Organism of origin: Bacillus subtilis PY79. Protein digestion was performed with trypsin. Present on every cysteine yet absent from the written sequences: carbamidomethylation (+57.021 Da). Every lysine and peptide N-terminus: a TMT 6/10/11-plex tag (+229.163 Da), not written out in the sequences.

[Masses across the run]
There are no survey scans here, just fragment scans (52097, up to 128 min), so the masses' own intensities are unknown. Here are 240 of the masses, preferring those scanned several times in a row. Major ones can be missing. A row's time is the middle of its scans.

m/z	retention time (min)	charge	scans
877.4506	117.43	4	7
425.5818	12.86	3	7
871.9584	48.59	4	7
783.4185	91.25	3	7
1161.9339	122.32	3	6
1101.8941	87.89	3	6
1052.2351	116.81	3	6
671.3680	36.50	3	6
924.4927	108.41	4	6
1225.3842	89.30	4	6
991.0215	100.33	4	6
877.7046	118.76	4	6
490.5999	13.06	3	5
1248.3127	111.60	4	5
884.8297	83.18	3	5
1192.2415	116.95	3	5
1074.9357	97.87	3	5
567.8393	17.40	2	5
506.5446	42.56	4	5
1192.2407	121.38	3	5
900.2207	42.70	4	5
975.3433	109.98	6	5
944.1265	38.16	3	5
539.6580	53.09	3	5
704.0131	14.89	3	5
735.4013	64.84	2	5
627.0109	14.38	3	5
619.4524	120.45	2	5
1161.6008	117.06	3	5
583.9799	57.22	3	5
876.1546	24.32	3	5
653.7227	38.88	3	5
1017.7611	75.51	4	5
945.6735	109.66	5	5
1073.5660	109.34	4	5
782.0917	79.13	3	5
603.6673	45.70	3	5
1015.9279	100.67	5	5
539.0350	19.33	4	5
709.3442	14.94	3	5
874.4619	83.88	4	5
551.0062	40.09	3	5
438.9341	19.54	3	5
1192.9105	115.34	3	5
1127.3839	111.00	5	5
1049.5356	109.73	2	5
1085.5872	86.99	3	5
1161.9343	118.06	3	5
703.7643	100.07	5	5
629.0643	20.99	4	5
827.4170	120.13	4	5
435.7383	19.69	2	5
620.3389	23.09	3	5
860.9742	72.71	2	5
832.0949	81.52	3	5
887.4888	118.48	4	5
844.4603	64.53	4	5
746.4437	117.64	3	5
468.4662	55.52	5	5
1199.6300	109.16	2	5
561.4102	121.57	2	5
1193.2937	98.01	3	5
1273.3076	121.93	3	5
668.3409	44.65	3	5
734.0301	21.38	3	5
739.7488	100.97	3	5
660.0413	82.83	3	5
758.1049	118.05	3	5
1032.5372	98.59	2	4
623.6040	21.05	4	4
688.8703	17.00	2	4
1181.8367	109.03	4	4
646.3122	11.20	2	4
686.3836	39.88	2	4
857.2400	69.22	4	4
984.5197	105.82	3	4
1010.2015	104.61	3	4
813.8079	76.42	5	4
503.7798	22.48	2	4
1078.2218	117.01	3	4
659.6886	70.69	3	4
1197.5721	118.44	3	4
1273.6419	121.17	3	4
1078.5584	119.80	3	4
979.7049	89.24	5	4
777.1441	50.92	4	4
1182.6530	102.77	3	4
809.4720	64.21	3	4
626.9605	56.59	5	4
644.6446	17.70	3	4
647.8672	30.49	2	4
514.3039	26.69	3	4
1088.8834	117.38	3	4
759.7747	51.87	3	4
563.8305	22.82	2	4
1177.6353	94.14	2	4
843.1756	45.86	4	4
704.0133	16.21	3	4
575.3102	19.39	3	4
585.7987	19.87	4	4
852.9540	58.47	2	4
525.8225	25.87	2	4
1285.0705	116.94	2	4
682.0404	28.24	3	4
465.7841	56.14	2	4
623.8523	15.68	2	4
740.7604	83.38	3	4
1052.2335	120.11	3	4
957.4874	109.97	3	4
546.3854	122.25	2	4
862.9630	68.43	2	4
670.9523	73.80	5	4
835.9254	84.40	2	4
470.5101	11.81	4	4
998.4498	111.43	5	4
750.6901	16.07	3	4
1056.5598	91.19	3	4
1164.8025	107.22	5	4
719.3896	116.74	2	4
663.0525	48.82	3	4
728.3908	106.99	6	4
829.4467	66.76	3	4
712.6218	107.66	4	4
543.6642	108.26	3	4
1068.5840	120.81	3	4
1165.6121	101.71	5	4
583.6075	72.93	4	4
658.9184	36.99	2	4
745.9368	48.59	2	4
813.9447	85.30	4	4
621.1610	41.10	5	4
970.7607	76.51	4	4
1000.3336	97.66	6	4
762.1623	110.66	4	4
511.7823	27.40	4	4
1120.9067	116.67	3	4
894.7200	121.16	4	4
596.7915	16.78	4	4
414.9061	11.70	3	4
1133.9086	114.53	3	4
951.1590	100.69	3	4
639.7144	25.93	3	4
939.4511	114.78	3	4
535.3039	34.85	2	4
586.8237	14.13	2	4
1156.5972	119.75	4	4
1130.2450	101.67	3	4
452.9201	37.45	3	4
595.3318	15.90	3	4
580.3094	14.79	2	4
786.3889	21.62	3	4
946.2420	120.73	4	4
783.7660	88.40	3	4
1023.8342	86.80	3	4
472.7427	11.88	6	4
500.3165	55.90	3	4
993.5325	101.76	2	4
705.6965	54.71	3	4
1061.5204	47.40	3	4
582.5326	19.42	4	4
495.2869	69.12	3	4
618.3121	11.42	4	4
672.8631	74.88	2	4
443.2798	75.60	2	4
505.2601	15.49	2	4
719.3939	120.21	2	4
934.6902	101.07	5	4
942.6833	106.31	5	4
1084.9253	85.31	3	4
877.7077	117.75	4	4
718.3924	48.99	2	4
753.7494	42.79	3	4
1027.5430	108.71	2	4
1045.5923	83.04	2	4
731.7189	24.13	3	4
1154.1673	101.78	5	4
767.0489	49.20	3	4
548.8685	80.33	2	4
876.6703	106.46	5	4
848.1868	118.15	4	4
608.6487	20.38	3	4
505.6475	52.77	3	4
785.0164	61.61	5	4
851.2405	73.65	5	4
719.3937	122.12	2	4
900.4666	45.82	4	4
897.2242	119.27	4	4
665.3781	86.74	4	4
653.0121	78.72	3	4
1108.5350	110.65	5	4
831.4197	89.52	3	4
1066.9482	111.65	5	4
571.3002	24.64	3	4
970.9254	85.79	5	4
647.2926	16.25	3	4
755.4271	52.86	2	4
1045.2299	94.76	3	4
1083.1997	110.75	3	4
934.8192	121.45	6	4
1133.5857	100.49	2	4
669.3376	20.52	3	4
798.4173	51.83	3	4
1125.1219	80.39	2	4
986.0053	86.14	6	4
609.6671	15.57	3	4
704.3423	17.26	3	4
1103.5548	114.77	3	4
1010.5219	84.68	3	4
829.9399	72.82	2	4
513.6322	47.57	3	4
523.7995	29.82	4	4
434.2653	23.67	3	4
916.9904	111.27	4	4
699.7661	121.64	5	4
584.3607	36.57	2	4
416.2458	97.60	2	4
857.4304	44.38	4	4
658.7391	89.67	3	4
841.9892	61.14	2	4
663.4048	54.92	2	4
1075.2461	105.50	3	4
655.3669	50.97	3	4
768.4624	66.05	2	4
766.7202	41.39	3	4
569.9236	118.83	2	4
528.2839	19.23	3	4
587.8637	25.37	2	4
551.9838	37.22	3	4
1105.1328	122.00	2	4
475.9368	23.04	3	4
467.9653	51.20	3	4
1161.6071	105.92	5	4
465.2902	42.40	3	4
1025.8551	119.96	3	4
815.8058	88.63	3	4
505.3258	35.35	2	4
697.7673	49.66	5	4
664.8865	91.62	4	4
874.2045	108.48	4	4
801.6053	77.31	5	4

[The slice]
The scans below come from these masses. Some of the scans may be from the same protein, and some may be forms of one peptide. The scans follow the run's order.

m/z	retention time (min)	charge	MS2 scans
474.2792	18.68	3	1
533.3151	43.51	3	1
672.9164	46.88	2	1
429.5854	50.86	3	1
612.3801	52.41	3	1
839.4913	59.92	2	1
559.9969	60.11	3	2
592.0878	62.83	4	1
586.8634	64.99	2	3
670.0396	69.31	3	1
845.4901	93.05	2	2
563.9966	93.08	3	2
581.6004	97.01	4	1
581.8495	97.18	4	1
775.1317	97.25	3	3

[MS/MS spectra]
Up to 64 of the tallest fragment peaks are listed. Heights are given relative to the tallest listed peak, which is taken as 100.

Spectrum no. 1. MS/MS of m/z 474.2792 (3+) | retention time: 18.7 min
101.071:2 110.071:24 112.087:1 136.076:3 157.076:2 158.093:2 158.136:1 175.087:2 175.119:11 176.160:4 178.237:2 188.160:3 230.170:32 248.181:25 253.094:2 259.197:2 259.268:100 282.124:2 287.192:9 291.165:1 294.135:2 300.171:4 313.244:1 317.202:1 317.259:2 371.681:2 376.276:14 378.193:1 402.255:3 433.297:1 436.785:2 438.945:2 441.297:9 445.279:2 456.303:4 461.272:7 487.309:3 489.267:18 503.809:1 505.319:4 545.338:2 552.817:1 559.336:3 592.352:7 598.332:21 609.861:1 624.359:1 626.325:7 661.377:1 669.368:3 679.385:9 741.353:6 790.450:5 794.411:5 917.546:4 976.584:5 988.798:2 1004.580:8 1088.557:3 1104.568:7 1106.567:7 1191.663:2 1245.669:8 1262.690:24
Best match: SKENSLER - 0.90
Source protein: DNA ligase (ligA, O31498)
Annotation: 112.087: R-NH3 immonium, 158.093: y1-NH3, 175.119: y1, 230.170: whole tag, 317.202: b1, 402.255: b3 2+, 552.817: y7 2+, 559.336: b6 2+, 917.546: b4, 976.584: a5, 1004.580: b5

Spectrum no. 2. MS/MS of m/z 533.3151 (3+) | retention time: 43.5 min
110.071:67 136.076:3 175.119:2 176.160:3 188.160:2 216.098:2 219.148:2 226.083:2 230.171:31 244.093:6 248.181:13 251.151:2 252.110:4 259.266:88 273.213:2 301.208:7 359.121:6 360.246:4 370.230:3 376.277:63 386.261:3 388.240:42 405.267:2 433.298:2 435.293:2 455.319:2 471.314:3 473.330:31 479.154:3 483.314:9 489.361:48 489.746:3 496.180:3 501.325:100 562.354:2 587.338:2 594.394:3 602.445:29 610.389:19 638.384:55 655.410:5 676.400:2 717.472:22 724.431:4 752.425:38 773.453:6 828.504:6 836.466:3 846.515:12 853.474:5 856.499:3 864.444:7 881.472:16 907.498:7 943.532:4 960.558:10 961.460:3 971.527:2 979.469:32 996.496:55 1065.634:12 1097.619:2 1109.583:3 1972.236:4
Best match: ASLHNEDLIK - 0.99
Source protein: DNA ligase (ligA, O31498)
Annotation: 110.071: H immonium, 216.098: internal-NE-CO, 226.083: internal-NE-H2O, 230.171: whole tag, 244.093: internal-NE, 251.151: internal-LH, 252.110: internal-HN, 273.213: a1, 301.208: b1, 359.121: internal-NED, 360.246: a2, 370.230: b2-H2O, 376.277: y1, 388.240: b2, 473.330: a3, 483.314: b3-H2O, 489.361: y2, 489.746: b7-H2O 2+, 496.180: internal-HNED, 501.325: b3, 602.445: y3, 610.389: a4, 638.384: b4, 717.472: y4, 724.431: a5, 752.425: b5, 828.504: y5-H2O, 846.515: y5, 853.474: a6, 864.444: b6-NH3, 881.472: b6, 943.532: y6-NH3, 960.558: y6, 979.469: b7-NH3, 996.496: b7, 1097.619: y7, 1109.583: b8

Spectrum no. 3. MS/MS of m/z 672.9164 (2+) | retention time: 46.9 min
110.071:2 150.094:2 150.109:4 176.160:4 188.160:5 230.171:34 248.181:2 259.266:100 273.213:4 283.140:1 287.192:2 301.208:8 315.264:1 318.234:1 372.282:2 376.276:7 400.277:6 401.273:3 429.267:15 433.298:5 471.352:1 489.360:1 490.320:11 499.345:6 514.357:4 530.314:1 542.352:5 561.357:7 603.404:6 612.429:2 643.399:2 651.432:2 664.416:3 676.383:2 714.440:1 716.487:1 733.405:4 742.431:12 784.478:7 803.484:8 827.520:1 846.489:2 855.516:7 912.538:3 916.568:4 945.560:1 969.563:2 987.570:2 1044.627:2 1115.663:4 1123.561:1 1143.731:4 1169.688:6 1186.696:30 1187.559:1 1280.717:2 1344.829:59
Best match: AQIEALGGK - 0.99
Source protein: DNA ligase (ligA, O31498)
Annotation: 230.171: whole tag, 273.213: a1, 301.208: b1, 376.276: y1, 401.273: a2, 429.267: b2, 433.298: y2, 490.320: y3, 514.357: a3, 542.352: b3, 603.404: y4, 714.440: a5, 742.431: b5, 803.484: y6, 827.520: a6, 855.516: b6, 912.538: b7, 916.568: y7, 969.563: b8, 1044.627: y8, 1344.829: parent

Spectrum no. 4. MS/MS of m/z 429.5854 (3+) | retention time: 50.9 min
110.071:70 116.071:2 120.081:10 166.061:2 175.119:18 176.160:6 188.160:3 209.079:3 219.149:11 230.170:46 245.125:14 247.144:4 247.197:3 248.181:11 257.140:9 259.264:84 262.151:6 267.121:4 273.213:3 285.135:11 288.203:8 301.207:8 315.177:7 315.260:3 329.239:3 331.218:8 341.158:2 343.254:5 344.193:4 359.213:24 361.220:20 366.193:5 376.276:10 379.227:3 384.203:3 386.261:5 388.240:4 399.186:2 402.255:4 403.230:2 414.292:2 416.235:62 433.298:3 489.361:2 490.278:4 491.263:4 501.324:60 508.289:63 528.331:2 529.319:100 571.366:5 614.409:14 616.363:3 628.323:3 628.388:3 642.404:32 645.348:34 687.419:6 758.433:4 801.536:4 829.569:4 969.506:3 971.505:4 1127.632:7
Best match: EGLIHFVSR - 0.99
Source protein: DNA ligase (ligA, O31498)
Annotation: 110.071: H immonium, 120.081: F immonium, 175.119: y1, 219.149: internal-FV-CO, 230.170: whole tag, 245.125: y2-NH3, 247.144: internal-FV, 257.140: internal-HF-CO, 262.151: y2, 285.135: internal-HF, 331.218: a1, 344.193: y3-NH3, 359.213: b1, 361.220: y3, 384.203: internal-HFV, 388.240: a2, 416.235: b2, 490.278: y4-H2O, 491.263: y4-NH3, 501.324: a3, 508.289: y4, 529.319: b3, 614.409: a4, 628.323: y5-NH3, 642.404: b4, 645.348: y5, 758.433: y6

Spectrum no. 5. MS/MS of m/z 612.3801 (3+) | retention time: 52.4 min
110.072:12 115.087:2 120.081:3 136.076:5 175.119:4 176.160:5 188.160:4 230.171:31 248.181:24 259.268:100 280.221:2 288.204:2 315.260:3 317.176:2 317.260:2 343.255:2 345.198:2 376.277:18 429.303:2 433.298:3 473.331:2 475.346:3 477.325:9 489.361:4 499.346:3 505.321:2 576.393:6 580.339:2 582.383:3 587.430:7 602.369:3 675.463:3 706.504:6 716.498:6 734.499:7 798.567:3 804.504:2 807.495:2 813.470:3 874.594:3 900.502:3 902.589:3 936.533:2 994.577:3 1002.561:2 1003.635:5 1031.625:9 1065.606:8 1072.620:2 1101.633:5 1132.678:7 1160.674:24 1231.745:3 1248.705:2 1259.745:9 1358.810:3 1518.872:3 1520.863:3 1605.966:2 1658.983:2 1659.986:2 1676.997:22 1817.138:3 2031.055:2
Best match: KFPAEEVVTK - 0.99
Source protein: DNA ligase (ligA, O31498)
Annotation: 120.081: F immonium, 230.171: whole tag, 376.277: y1, 477.325: y2, 576.393: y3, 587.430: b1, 675.463: y4, 706.504: a2, 734.499: b2, 804.504: y5, 874.594: a4, 902.589: b4, 1003.635: a5, 1031.625: b5, 1101.633: y8, 1132.678: a6, 1160.674: b6, 1231.745: a7, 1248.705: y9, 1259.745: b7, 1358.810: b8

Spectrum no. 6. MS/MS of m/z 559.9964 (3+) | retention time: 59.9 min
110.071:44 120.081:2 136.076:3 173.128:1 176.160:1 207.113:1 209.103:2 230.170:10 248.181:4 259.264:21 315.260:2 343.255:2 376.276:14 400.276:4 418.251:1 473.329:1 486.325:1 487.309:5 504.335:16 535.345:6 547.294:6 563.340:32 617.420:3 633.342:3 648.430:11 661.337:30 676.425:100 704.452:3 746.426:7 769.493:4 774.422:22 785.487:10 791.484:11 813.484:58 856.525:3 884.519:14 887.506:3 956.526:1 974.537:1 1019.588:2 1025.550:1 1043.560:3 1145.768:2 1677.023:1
Best match: STENLISSIQK - 0.99
Source protein: DNA ligase (ligA, O31498)
Annotation: 230.170: whole tag, 376.276: y1, 418.251: b2, 486.325: y2-H2O, 487.309: y2-NH3, 504.335: y2, 547.294: b3, 617.420: y3, 633.342: a4, 661.337: b4, 704.452: y4, 746.426: a5, 774.422: b5, 791.484: y5, 887.506: b6, 956.526: b7-H2O, 974.537: b7, 1043.560: b8-H2O

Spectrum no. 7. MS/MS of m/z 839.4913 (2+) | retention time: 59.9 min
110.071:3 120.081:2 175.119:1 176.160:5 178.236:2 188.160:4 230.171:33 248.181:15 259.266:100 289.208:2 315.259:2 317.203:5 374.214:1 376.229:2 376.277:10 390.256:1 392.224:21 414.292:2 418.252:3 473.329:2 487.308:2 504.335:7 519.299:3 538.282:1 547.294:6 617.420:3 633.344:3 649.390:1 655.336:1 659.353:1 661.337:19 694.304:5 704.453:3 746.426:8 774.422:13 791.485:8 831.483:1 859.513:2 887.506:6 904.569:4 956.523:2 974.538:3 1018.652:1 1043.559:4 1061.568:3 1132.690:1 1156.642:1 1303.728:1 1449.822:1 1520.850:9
The same neutral mass as scan 6, in a different charge state and at about the same time. The peaks in common include that scan's b5, b6, b7, y1, y2, y3, y4 and y5.
Best match: STENLISSIQK - 0.99
Source protein: DNA ligase (ligA, O31498)
Annotation: 230.171: whole tag, 289.208: a1, 317.203: b1, 376.277: y1, 390.256: a2, 418.252: b2, 487.308: y2-NH3, 504.335: y2, 519.299: a3, 547.294: b3, 617.420: y3, 633.344: a4, 661.337: b4, 704.453: y4, 746.426: a5, 774.422: b5, 791.485: y5, 859.513: a6, 887.506: b6, 904.569: y6, 956.523: b7-H2O, 974.538: b7, 1043.559: b8-H2O, 1061.568: b8, 1156.642: b9-H2O

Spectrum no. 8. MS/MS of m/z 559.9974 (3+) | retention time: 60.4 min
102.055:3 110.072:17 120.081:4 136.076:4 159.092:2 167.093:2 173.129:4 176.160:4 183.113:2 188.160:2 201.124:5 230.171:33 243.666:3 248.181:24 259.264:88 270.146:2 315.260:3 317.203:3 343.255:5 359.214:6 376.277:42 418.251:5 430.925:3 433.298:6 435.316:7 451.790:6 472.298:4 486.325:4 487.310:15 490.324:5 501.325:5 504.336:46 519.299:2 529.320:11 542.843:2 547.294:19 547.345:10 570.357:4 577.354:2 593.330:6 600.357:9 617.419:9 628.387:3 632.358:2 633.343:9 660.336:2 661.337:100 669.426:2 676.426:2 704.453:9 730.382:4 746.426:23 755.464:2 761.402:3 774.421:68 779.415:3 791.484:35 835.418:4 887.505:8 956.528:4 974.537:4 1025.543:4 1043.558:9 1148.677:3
Same neutral mass as scan 7, at another charge and at about the same time. The peaks in common include scan 7's b5, b6, b7, y1, y2, y3, y4 and y5.
Best match: STENLISSIQK - 0.99
Source protein: DNA ligase (ligA, O31498)
Annotation: 102.055: E immonium, 173.129: internal-IS-CO, 183.113: internal-IS-H2O, 201.124: internal-IS, 230.171: whole tag, 317.203: b1, 376.277: y1, 418.251: b2, 486.325: y2-H2O, 487.310: y2-NH3, 504.336: y2, 519.299: a3, 547.294: b3, 617.419: y3, 633.343: a4, 661.337: b4, 704.453: y4, 746.426: a5, 774.421: b5, 791.484: y5, 887.505: b6, 956.528: b7-H2O, 974.537: b7, 1043.558: b8-H2O

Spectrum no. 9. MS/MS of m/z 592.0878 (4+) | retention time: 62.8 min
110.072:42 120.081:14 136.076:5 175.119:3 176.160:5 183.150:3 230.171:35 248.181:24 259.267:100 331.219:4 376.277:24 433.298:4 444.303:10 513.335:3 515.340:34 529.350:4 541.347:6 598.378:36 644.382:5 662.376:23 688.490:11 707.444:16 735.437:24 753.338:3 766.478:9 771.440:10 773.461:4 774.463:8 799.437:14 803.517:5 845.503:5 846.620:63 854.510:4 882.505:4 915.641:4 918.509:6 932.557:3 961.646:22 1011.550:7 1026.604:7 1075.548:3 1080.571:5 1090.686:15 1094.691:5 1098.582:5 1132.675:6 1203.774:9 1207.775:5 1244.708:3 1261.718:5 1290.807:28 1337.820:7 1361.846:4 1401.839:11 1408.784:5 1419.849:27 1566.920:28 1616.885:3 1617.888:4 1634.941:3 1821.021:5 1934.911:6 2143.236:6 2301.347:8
Best match: TLAM[Oxidation]HFESLEN[Deamidated]LKK - 0.99
Source protein: DNA ligase (ligA, O31498)
Annotation: 110.072: H immonium, 120.081: F immonium, 230.171: whole tag, 331.219: b1, 376.277: y1, 444.303: b2, 515.340: b3, 598.378: b4-CH4SO, 662.376: b4, 735.437: b5-CH4SO, 771.440: a5, 799.437: b5, 846.620: y3, 882.505: b6-CH4SO, 961.646: y4, 1011.550: b7-CH4SO, 1075.548: b7, 1090.686: y5, 1098.582: b8-CH4SO, 1203.774: y6, 1290.807: y7, 1401.839: y8-H2O, 1419.849: y8, 1566.920: y9

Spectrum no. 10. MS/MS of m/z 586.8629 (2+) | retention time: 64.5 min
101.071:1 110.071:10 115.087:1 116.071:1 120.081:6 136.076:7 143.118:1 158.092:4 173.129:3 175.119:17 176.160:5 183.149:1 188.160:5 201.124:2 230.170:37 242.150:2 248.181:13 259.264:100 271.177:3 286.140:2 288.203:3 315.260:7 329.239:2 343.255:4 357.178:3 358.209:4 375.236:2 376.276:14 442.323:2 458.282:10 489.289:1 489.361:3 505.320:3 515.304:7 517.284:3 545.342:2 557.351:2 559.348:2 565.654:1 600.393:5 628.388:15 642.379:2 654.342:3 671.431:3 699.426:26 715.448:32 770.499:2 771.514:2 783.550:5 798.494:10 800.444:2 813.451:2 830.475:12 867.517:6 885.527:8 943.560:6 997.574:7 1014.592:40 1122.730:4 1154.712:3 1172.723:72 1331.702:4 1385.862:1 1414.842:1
Best match: IDGLAVSLR - 0.99
Source protein: DNA ligase (ligA, O31498)
Annotation: 158.092: y1-NH3, 175.119: y1, 230.170: whole tag, 242.150: internal-GLA, 271.177: y2-NH3, 286.140: internal-DGL, 288.203: y2, 315.260: a1, 343.255: b1, 357.178: internal-DGLA, 358.209: y3-NH3, 375.236: y3, 458.282: b2, 515.304: b3, 545.342: y5, 600.393: a4, 628.388: b4, 671.431: a5, 699.426: b5, 715.448: y7, 770.499: a6, 798.494: b6, 813.451: y8-NH3, 830.475: y8, 867.517: b7-H2O, 885.527: b7, 1172.723: parent

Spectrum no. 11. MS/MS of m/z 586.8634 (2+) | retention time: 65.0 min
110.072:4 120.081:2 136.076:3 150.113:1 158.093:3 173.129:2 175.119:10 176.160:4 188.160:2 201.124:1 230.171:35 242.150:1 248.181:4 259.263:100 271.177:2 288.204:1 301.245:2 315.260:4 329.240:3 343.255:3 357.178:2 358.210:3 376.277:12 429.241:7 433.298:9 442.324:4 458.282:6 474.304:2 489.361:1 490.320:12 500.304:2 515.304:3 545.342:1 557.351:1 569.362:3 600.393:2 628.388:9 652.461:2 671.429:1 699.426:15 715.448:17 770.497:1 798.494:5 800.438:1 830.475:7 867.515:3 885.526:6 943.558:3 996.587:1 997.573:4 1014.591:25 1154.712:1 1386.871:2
The same precursor as scan 10. The peaks in common include scan 10's b5, b6, b7, y1, y2, y5, y7 and y8.
Best match: IDGLAVSLR - 0.99
Source protein: DNA ligase (ligA, O31498)
Annotation: 158.093: y1-NH3, 175.119: y1, 230.171: whole tag, 242.150: internal-GLA, 271.177: y2-NH3, 288.204: y2, 315.260: a1, 343.255: b1, 357.178: internal-DGLA, 358.210: y3-NH3, 458.282: b2, 474.304: y4, 515.304: b3, 545.342: y5, 600.393: a4, 628.388: b4, 671.429: a5, 699.426: b5, 715.448: y7, 770.497: a6, 798.494: b6, 830.475: y8, 867.515: b7-H2O, 885.526: b7

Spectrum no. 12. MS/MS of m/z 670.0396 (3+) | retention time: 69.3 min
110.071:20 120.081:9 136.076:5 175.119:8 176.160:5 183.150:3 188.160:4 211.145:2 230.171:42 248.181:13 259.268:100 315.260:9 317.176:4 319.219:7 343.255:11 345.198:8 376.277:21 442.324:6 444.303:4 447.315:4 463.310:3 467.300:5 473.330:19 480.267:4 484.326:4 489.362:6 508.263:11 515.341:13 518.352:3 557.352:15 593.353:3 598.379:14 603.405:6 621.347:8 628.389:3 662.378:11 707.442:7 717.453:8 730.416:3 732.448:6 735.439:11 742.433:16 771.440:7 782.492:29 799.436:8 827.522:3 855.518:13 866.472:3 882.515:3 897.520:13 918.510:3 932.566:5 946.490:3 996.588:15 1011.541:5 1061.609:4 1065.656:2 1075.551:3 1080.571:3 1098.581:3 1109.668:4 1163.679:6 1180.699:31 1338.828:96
Best match: TLAM[Oxidation]HFESLENLK with an M+1 precursor - 0.98
Source protein: DNA ligase (ligA, O31498)
Annotation: 110.071: H immonium, 120.081: F immonium, 230.171: whole tag, 376.277: y1, 444.303: b2, 489.362: y2, 515.341: b3, 598.379: b4-CH4SO, 603.405: y3, 662.378: b4, 732.448: y4, 735.439: b5-CH4SO, 771.440: a5, 799.436: b5, 827.522: y5-H2O, 932.566: y6, 1061.609: y7, 1075.551: b7, 1098.581: b8-CH4SO

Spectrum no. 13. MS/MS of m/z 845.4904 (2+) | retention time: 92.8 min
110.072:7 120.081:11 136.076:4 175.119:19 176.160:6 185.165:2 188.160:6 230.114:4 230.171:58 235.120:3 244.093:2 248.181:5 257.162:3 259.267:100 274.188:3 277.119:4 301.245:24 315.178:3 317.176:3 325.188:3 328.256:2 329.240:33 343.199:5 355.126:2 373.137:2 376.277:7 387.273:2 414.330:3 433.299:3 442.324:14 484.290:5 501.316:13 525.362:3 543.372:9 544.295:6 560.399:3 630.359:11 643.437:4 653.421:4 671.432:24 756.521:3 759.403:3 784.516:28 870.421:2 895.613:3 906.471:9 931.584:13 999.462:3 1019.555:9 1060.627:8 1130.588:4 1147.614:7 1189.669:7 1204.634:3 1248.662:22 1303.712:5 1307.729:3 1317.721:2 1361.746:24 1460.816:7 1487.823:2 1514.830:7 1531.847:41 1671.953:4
Best match: VITQLFEENLVR - 0.99
Source protein: DNA ligase (ligA, O31498)
Annotation: 120.081: F immonium, 175.119: y1, 230.114: internal-TQ, 230.171: whole tag, 244.093: internal-EN, 257.162: y2-NH3, 274.188: y2, 277.119: internal-FE, 301.245: a1, 325.188: internal-ITQ-H2O, 329.240: b1, 343.199: internal-ITQ, 355.126: internal-EEN-H2O, 373.137: internal-EEN, 387.273: y3, 414.330: a2, 442.324: b2, 484.290: y4-NH3, 501.316: y4, 525.362: b3-H2O, 543.372: b3, 630.359: y5, 643.437: a4, 653.421: b4-H2O, 671.432: b4, 756.521: a5, 759.403: y6, 784.516: b5, 906.471: y7, 931.584: b6, 1019.555: y8, 1060.627: b7, 1130.588: y9-NH3, 1147.614: y9, 1189.669: b8, 1248.662: y10, 1303.712: b9, 1361.746: y11

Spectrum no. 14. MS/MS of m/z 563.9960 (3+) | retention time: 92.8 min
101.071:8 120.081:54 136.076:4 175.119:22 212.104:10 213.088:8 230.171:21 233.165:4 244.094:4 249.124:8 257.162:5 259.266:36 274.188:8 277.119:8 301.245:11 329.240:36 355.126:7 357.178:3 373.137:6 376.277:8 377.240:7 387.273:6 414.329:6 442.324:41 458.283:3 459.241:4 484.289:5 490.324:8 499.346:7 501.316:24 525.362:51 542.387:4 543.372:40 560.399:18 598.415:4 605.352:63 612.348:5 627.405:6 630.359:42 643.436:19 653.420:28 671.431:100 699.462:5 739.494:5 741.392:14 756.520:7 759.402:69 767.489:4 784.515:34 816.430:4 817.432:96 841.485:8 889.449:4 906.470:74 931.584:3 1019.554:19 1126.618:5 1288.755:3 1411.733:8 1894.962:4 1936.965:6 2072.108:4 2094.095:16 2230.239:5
The same neutral mass as scan 13, in a different charge state and at about the same time. The peaks in common include scan 13's y1, y2, y3, y4, y5, y6, y7 and y8.
Best match: VITQLFEENLVR - 0.99
Source protein: DNA ligase (ligA, O31498)
Annotation: 101.071: Q immonium, 120.081: F immonium, 175.119: y1, 230.171: whole tag, 244.094: internal-EN, 249.124: internal-FE-CO, 257.162: y2-NH3, 274.188: y2, 277.119: internal-FE, 301.245: a1, 329.240: b1, 355.126: internal-EEN-H2O, 357.178: internal-ENL, 373.137: internal-EEN, 387.273: y3, 414.329: a2, 442.324: b2, 484.289: y4-NH3, 501.316: y4, 525.362: b3-H2O, 543.372: b3, 612.348: y5-H2O, 630.359: y5, 643.436: a4, 653.420: b4-H2O, 671.431: b4, 741.392: y6-H2O, 756.520: a5, 759.402: y6, 767.489: b5-NH3, 784.515: b5, 889.449: y7-NH3, 906.470: y7, 931.584: b6, 1019.554: y8

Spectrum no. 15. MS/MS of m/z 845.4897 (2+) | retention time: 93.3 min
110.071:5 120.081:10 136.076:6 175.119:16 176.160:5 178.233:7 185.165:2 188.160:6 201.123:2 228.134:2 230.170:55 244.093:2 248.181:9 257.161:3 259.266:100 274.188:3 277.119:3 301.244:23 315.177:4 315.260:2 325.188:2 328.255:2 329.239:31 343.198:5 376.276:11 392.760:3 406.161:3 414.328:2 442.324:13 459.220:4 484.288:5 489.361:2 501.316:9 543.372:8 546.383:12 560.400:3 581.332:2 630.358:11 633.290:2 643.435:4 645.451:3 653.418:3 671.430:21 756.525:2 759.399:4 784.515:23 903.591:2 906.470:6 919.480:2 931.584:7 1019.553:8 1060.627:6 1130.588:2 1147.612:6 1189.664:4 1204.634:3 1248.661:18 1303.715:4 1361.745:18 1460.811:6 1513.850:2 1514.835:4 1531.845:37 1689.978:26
Same neutral mass as scan 14, in a different charge state and at about the same time. Recurring here: that scan's b6, y1, y2, y4, y5, y6, y7 and y8.
Best match: VITQLFEENLVR - 0.99
Source protein: DNA ligase (ligA, O31498)
Annotation: 120.081: F immonium, 175.119: y1, 228.134: internal-NL, 230.170: whole tag, 244.093: internal-EN, 257.161: y2-NH3, 274.188: y2, 277.119: internal-FE, 301.244: a1, 325.188: internal-ITQ-H2O, 329.239: b1, 343.198: internal-ITQ, 406.161: internal-FEE, 414.328: a2, 442.324: b2, 484.288: y4-NH3, 501.316: y4, 543.372: b3, 630.358: y5, 643.435: a4, 653.418: b4-H2O, 671.430: b4, 756.525: a5, 759.399: y6, 784.515: b5, 903.591: a6, 906.470: y7, 931.584: b6, 1019.553: y8, 1060.627: b7, 1130.588: y9-NH3, 1147.612: y9, 1189.664: b8, 1248.661: y10, 1303.715: b9, 1361.745: y11, 1689.978: parent

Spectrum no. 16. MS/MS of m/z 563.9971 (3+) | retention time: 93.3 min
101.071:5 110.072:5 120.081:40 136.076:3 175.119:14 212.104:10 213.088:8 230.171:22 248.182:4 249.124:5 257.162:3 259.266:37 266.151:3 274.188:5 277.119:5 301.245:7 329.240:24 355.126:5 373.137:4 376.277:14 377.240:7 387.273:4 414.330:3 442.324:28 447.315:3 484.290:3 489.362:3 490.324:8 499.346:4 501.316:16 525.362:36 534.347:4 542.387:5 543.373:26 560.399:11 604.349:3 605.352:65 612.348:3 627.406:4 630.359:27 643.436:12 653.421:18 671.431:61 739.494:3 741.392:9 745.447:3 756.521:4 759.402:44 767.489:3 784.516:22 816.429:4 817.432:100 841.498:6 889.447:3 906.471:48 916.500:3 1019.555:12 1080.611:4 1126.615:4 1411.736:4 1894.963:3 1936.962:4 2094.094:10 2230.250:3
The same neutral mass as scan 13, at another charge. The peaks in common include scan 13's y1, y2, y3, y4, y5, y6, y7 and y8.
Best match: VITQLFEENLVR - 0.99
Source protein: DNA ligase (ligA, O31498)
Annotation: 101.071: Q immonium, 120.081: F immonium, 175.119: y1, 230.171: whole tag, 249.124: internal-FE-CO, 257.162: y2-NH3, 274.188: y2, 277.119: internal-FE, 301.245: a1, 329.240: b1, 355.126: internal-EEN-H2O, 373.137: internal-EEN, 387.273: y3, 414.330: a2, 442.324: b2, 484.290: y4-NH3, 501.316: y4, 525.362: b3-H2O, 543.373: b3, 612.348: y5-H2O, 630.359: y5, 643.436: a4, 653.421: b4-H2O, 671.431: b4, 741.392: y6-H2O, 756.521: a5, 759.402: y6, 767.489: b5-NH3, 784.516: b5, 889.447: y7-NH3, 906.471: y7, 1019.555: y8

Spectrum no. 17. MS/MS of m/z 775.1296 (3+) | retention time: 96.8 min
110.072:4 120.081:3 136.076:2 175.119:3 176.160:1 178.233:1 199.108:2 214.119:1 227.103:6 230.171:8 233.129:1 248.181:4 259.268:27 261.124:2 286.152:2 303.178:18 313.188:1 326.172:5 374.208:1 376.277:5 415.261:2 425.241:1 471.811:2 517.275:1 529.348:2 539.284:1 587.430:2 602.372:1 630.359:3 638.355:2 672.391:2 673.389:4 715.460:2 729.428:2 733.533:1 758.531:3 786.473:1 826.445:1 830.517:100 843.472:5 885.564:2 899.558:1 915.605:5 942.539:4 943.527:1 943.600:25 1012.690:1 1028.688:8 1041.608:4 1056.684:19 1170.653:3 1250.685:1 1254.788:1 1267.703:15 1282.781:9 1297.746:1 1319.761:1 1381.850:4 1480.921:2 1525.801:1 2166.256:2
Best match: KAGDIIPEVVNVLVDQR - 0.99
Source protein: DNA ligase (ligA, O31498)
Annotation: 175.119: y1, 199.108: internal-PE-CO, 214.119: internal-VN, 227.103: internal-PE, 230.171: whole tag, 286.152: y2-NH3, 303.178: y2, 313.188: internal-VVN, 326.172: internal-PEV, 425.241: internal-PEVV, 517.275: y4, 539.284: internal-PEVVN, 587.430: b1, 630.359: y5, 638.355: internal-PEVVNV, 729.428: y6, 826.445: y7-NH3, 830.517: b4, 843.472: y7, 915.605: a5, 942.539: y8, 943.600: b5, 1028.688: a6, 1041.608: y9, 1056.684: b6, 1170.653: y10, 1250.685: y11-NH3, 1254.788: a8, 1267.703: y11, 1282.781: b8, 1381.850: b9, 1480.921: b10

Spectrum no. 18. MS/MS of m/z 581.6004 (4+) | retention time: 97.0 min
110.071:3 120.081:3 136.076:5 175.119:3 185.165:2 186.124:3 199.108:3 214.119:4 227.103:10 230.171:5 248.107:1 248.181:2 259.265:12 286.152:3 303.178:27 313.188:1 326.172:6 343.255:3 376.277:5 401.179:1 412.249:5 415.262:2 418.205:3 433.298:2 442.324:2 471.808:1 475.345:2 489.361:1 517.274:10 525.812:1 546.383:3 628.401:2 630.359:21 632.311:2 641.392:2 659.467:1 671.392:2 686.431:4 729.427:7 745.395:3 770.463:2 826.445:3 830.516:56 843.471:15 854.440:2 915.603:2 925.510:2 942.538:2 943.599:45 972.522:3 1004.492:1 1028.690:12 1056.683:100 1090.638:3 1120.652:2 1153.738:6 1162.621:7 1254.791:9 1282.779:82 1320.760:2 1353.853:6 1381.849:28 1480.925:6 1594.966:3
Same neutral mass as scan 17, at another charge and at about the same time. The peaks in common include that scan's b10, y1, y2, y4, y5, y6, y7 and y8.
Best match: KAGDIIPEVVNVLVDQR - 0.99
Source protein: DNA ligase (ligA, O31498)
Annotation: 175.119: y1, 186.124: internal-VN-CO, 199.108: internal-PE-CO, 214.119: internal-VN, 227.103: internal-PE, 230.171: whole tag, 286.152: y2-NH3, 303.178: y2, 313.188: internal-VVN, 326.172: internal-PEV, 401.179: y3-NH3, 418.205: y3, 517.274: y4, 630.359: y5, 729.427: y6, 826.445: y7-NH3, 830.516: b4, 843.471: y7, 915.603: a5, 925.510: y8-NH3, 942.538: y8, 943.599: b5, 1028.690: a6, 1056.683: b6, 1153.738: b7, 1254.791: a8, 1282.779: b8, 1353.853: a9, 1381.849: b9, 1480.925: b10, 1594.966: b11

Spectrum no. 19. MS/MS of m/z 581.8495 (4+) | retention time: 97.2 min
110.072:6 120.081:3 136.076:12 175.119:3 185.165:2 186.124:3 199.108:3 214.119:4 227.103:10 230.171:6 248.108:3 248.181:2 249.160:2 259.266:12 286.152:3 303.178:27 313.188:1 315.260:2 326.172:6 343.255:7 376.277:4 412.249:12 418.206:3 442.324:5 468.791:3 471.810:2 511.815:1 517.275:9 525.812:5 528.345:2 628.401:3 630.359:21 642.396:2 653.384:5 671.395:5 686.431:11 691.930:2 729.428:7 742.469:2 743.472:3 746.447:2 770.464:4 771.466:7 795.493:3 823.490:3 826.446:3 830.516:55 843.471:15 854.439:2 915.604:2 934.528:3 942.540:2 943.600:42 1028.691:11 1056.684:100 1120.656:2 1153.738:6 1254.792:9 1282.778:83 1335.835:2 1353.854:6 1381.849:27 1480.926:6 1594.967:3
Best match: KAGDIIPEVVNVLVDQR with an M+1 precursor - 0.99
Source protein: DNA ligase (ligA, O31498)
Annotation: 175.119: y1, 186.124: internal-VN-CO, 199.108: internal-PE-CO, 214.119: internal-VN, 227.103: internal-PE, 230.171: whole tag, 286.152: y2-NH3, 303.178: y2, 313.188: internal-VVN, 326.172: internal-PEV, 418.206: y3, 517.275: y4, 630.359: y5, 729.428: y6, 826.446: y7-NH3, 830.516: b4, 843.471: y7, 915.604: a5, 942.540: y8, 943.600: b5, 1028.691: a6, 1056.684: b6, 1153.738: b7, 1254.792: a8, 1282.778: b8, 1353.854: a9, 1381.849: b9, 1480.926: b10, 1594.967: b11

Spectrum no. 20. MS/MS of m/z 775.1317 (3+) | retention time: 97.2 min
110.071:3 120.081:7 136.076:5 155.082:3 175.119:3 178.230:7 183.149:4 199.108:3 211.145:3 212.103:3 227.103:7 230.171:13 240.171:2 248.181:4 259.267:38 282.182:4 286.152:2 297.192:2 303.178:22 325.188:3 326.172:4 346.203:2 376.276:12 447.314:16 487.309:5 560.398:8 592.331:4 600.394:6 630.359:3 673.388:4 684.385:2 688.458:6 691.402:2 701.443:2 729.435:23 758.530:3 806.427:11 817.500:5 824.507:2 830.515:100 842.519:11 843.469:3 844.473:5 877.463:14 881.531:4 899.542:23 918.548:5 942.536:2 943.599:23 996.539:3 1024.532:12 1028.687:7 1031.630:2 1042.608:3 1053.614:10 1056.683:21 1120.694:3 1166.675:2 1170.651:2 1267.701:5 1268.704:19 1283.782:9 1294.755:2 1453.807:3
Same neutral mass as scan 18, in a different charge state and at about the same time. The peaks in common include scan 18's b4, b5, b6, y1, y2, y5, y7 and y8.
Best match: KAGDIIPEVVNVLVDQR - 0.99
Source protein: DNA ligase (ligA, O31498)
Annotation: 175.119: y1, 230.171: whole tag, 286.152: y2-NH3, 303.178: y2, 326.172: internal-PEV, 630.359: y5, 830.515: b4, 843.469: y7, 942.536: y8, 943.599: b5, 1028.687: a6, 1056.683: b6, 1170.651: y10, 1267.701: y11

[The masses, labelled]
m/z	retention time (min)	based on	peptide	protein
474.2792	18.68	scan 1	SKENSLER	ligA
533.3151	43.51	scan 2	ASLHNEDLIK	ligA
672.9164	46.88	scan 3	AQIEALGGK	ligA
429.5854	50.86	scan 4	EGLIHFVSR	ligA
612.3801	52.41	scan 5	KFPAEEVVTK	ligA
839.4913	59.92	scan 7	STENLISSIQK	ligA
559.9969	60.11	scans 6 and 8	STENLISSIQK	ligA
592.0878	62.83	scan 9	TLAM[Oxidation]HFESLEN[Deamidated]LKK	ligA
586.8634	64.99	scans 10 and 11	IDGLAVSLR	ligA
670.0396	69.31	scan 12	TLAM[Oxidation]HFESLENLK with an M+1 precursor	ligA
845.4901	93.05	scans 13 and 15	VITQLFEENLVR	ligA
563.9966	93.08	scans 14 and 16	VITQLFEENLVR	ligA
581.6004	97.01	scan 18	KAGDIIPEVVNVLVDQR	ligA
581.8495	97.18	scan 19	KAGDIIPEVVNVLVDQR with an M+1 precursor	ligA
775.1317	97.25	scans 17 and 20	KAGDIIPEVVNVLVDQR	ligA

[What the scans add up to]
- Scans 1, 2, 3, 4, 5, 6, 7, 8, 9, 10, 11, 12, 13, 14, 15, 16, 17, 18, 19 and 20: 11 peptides of DNA ligase (ligA, O31498). These scans cover residues 116-124, 310-319, 352-361, 375-391, 433-441, 453-464, 487-505, 522-535 and 616-624 of its 668 residues.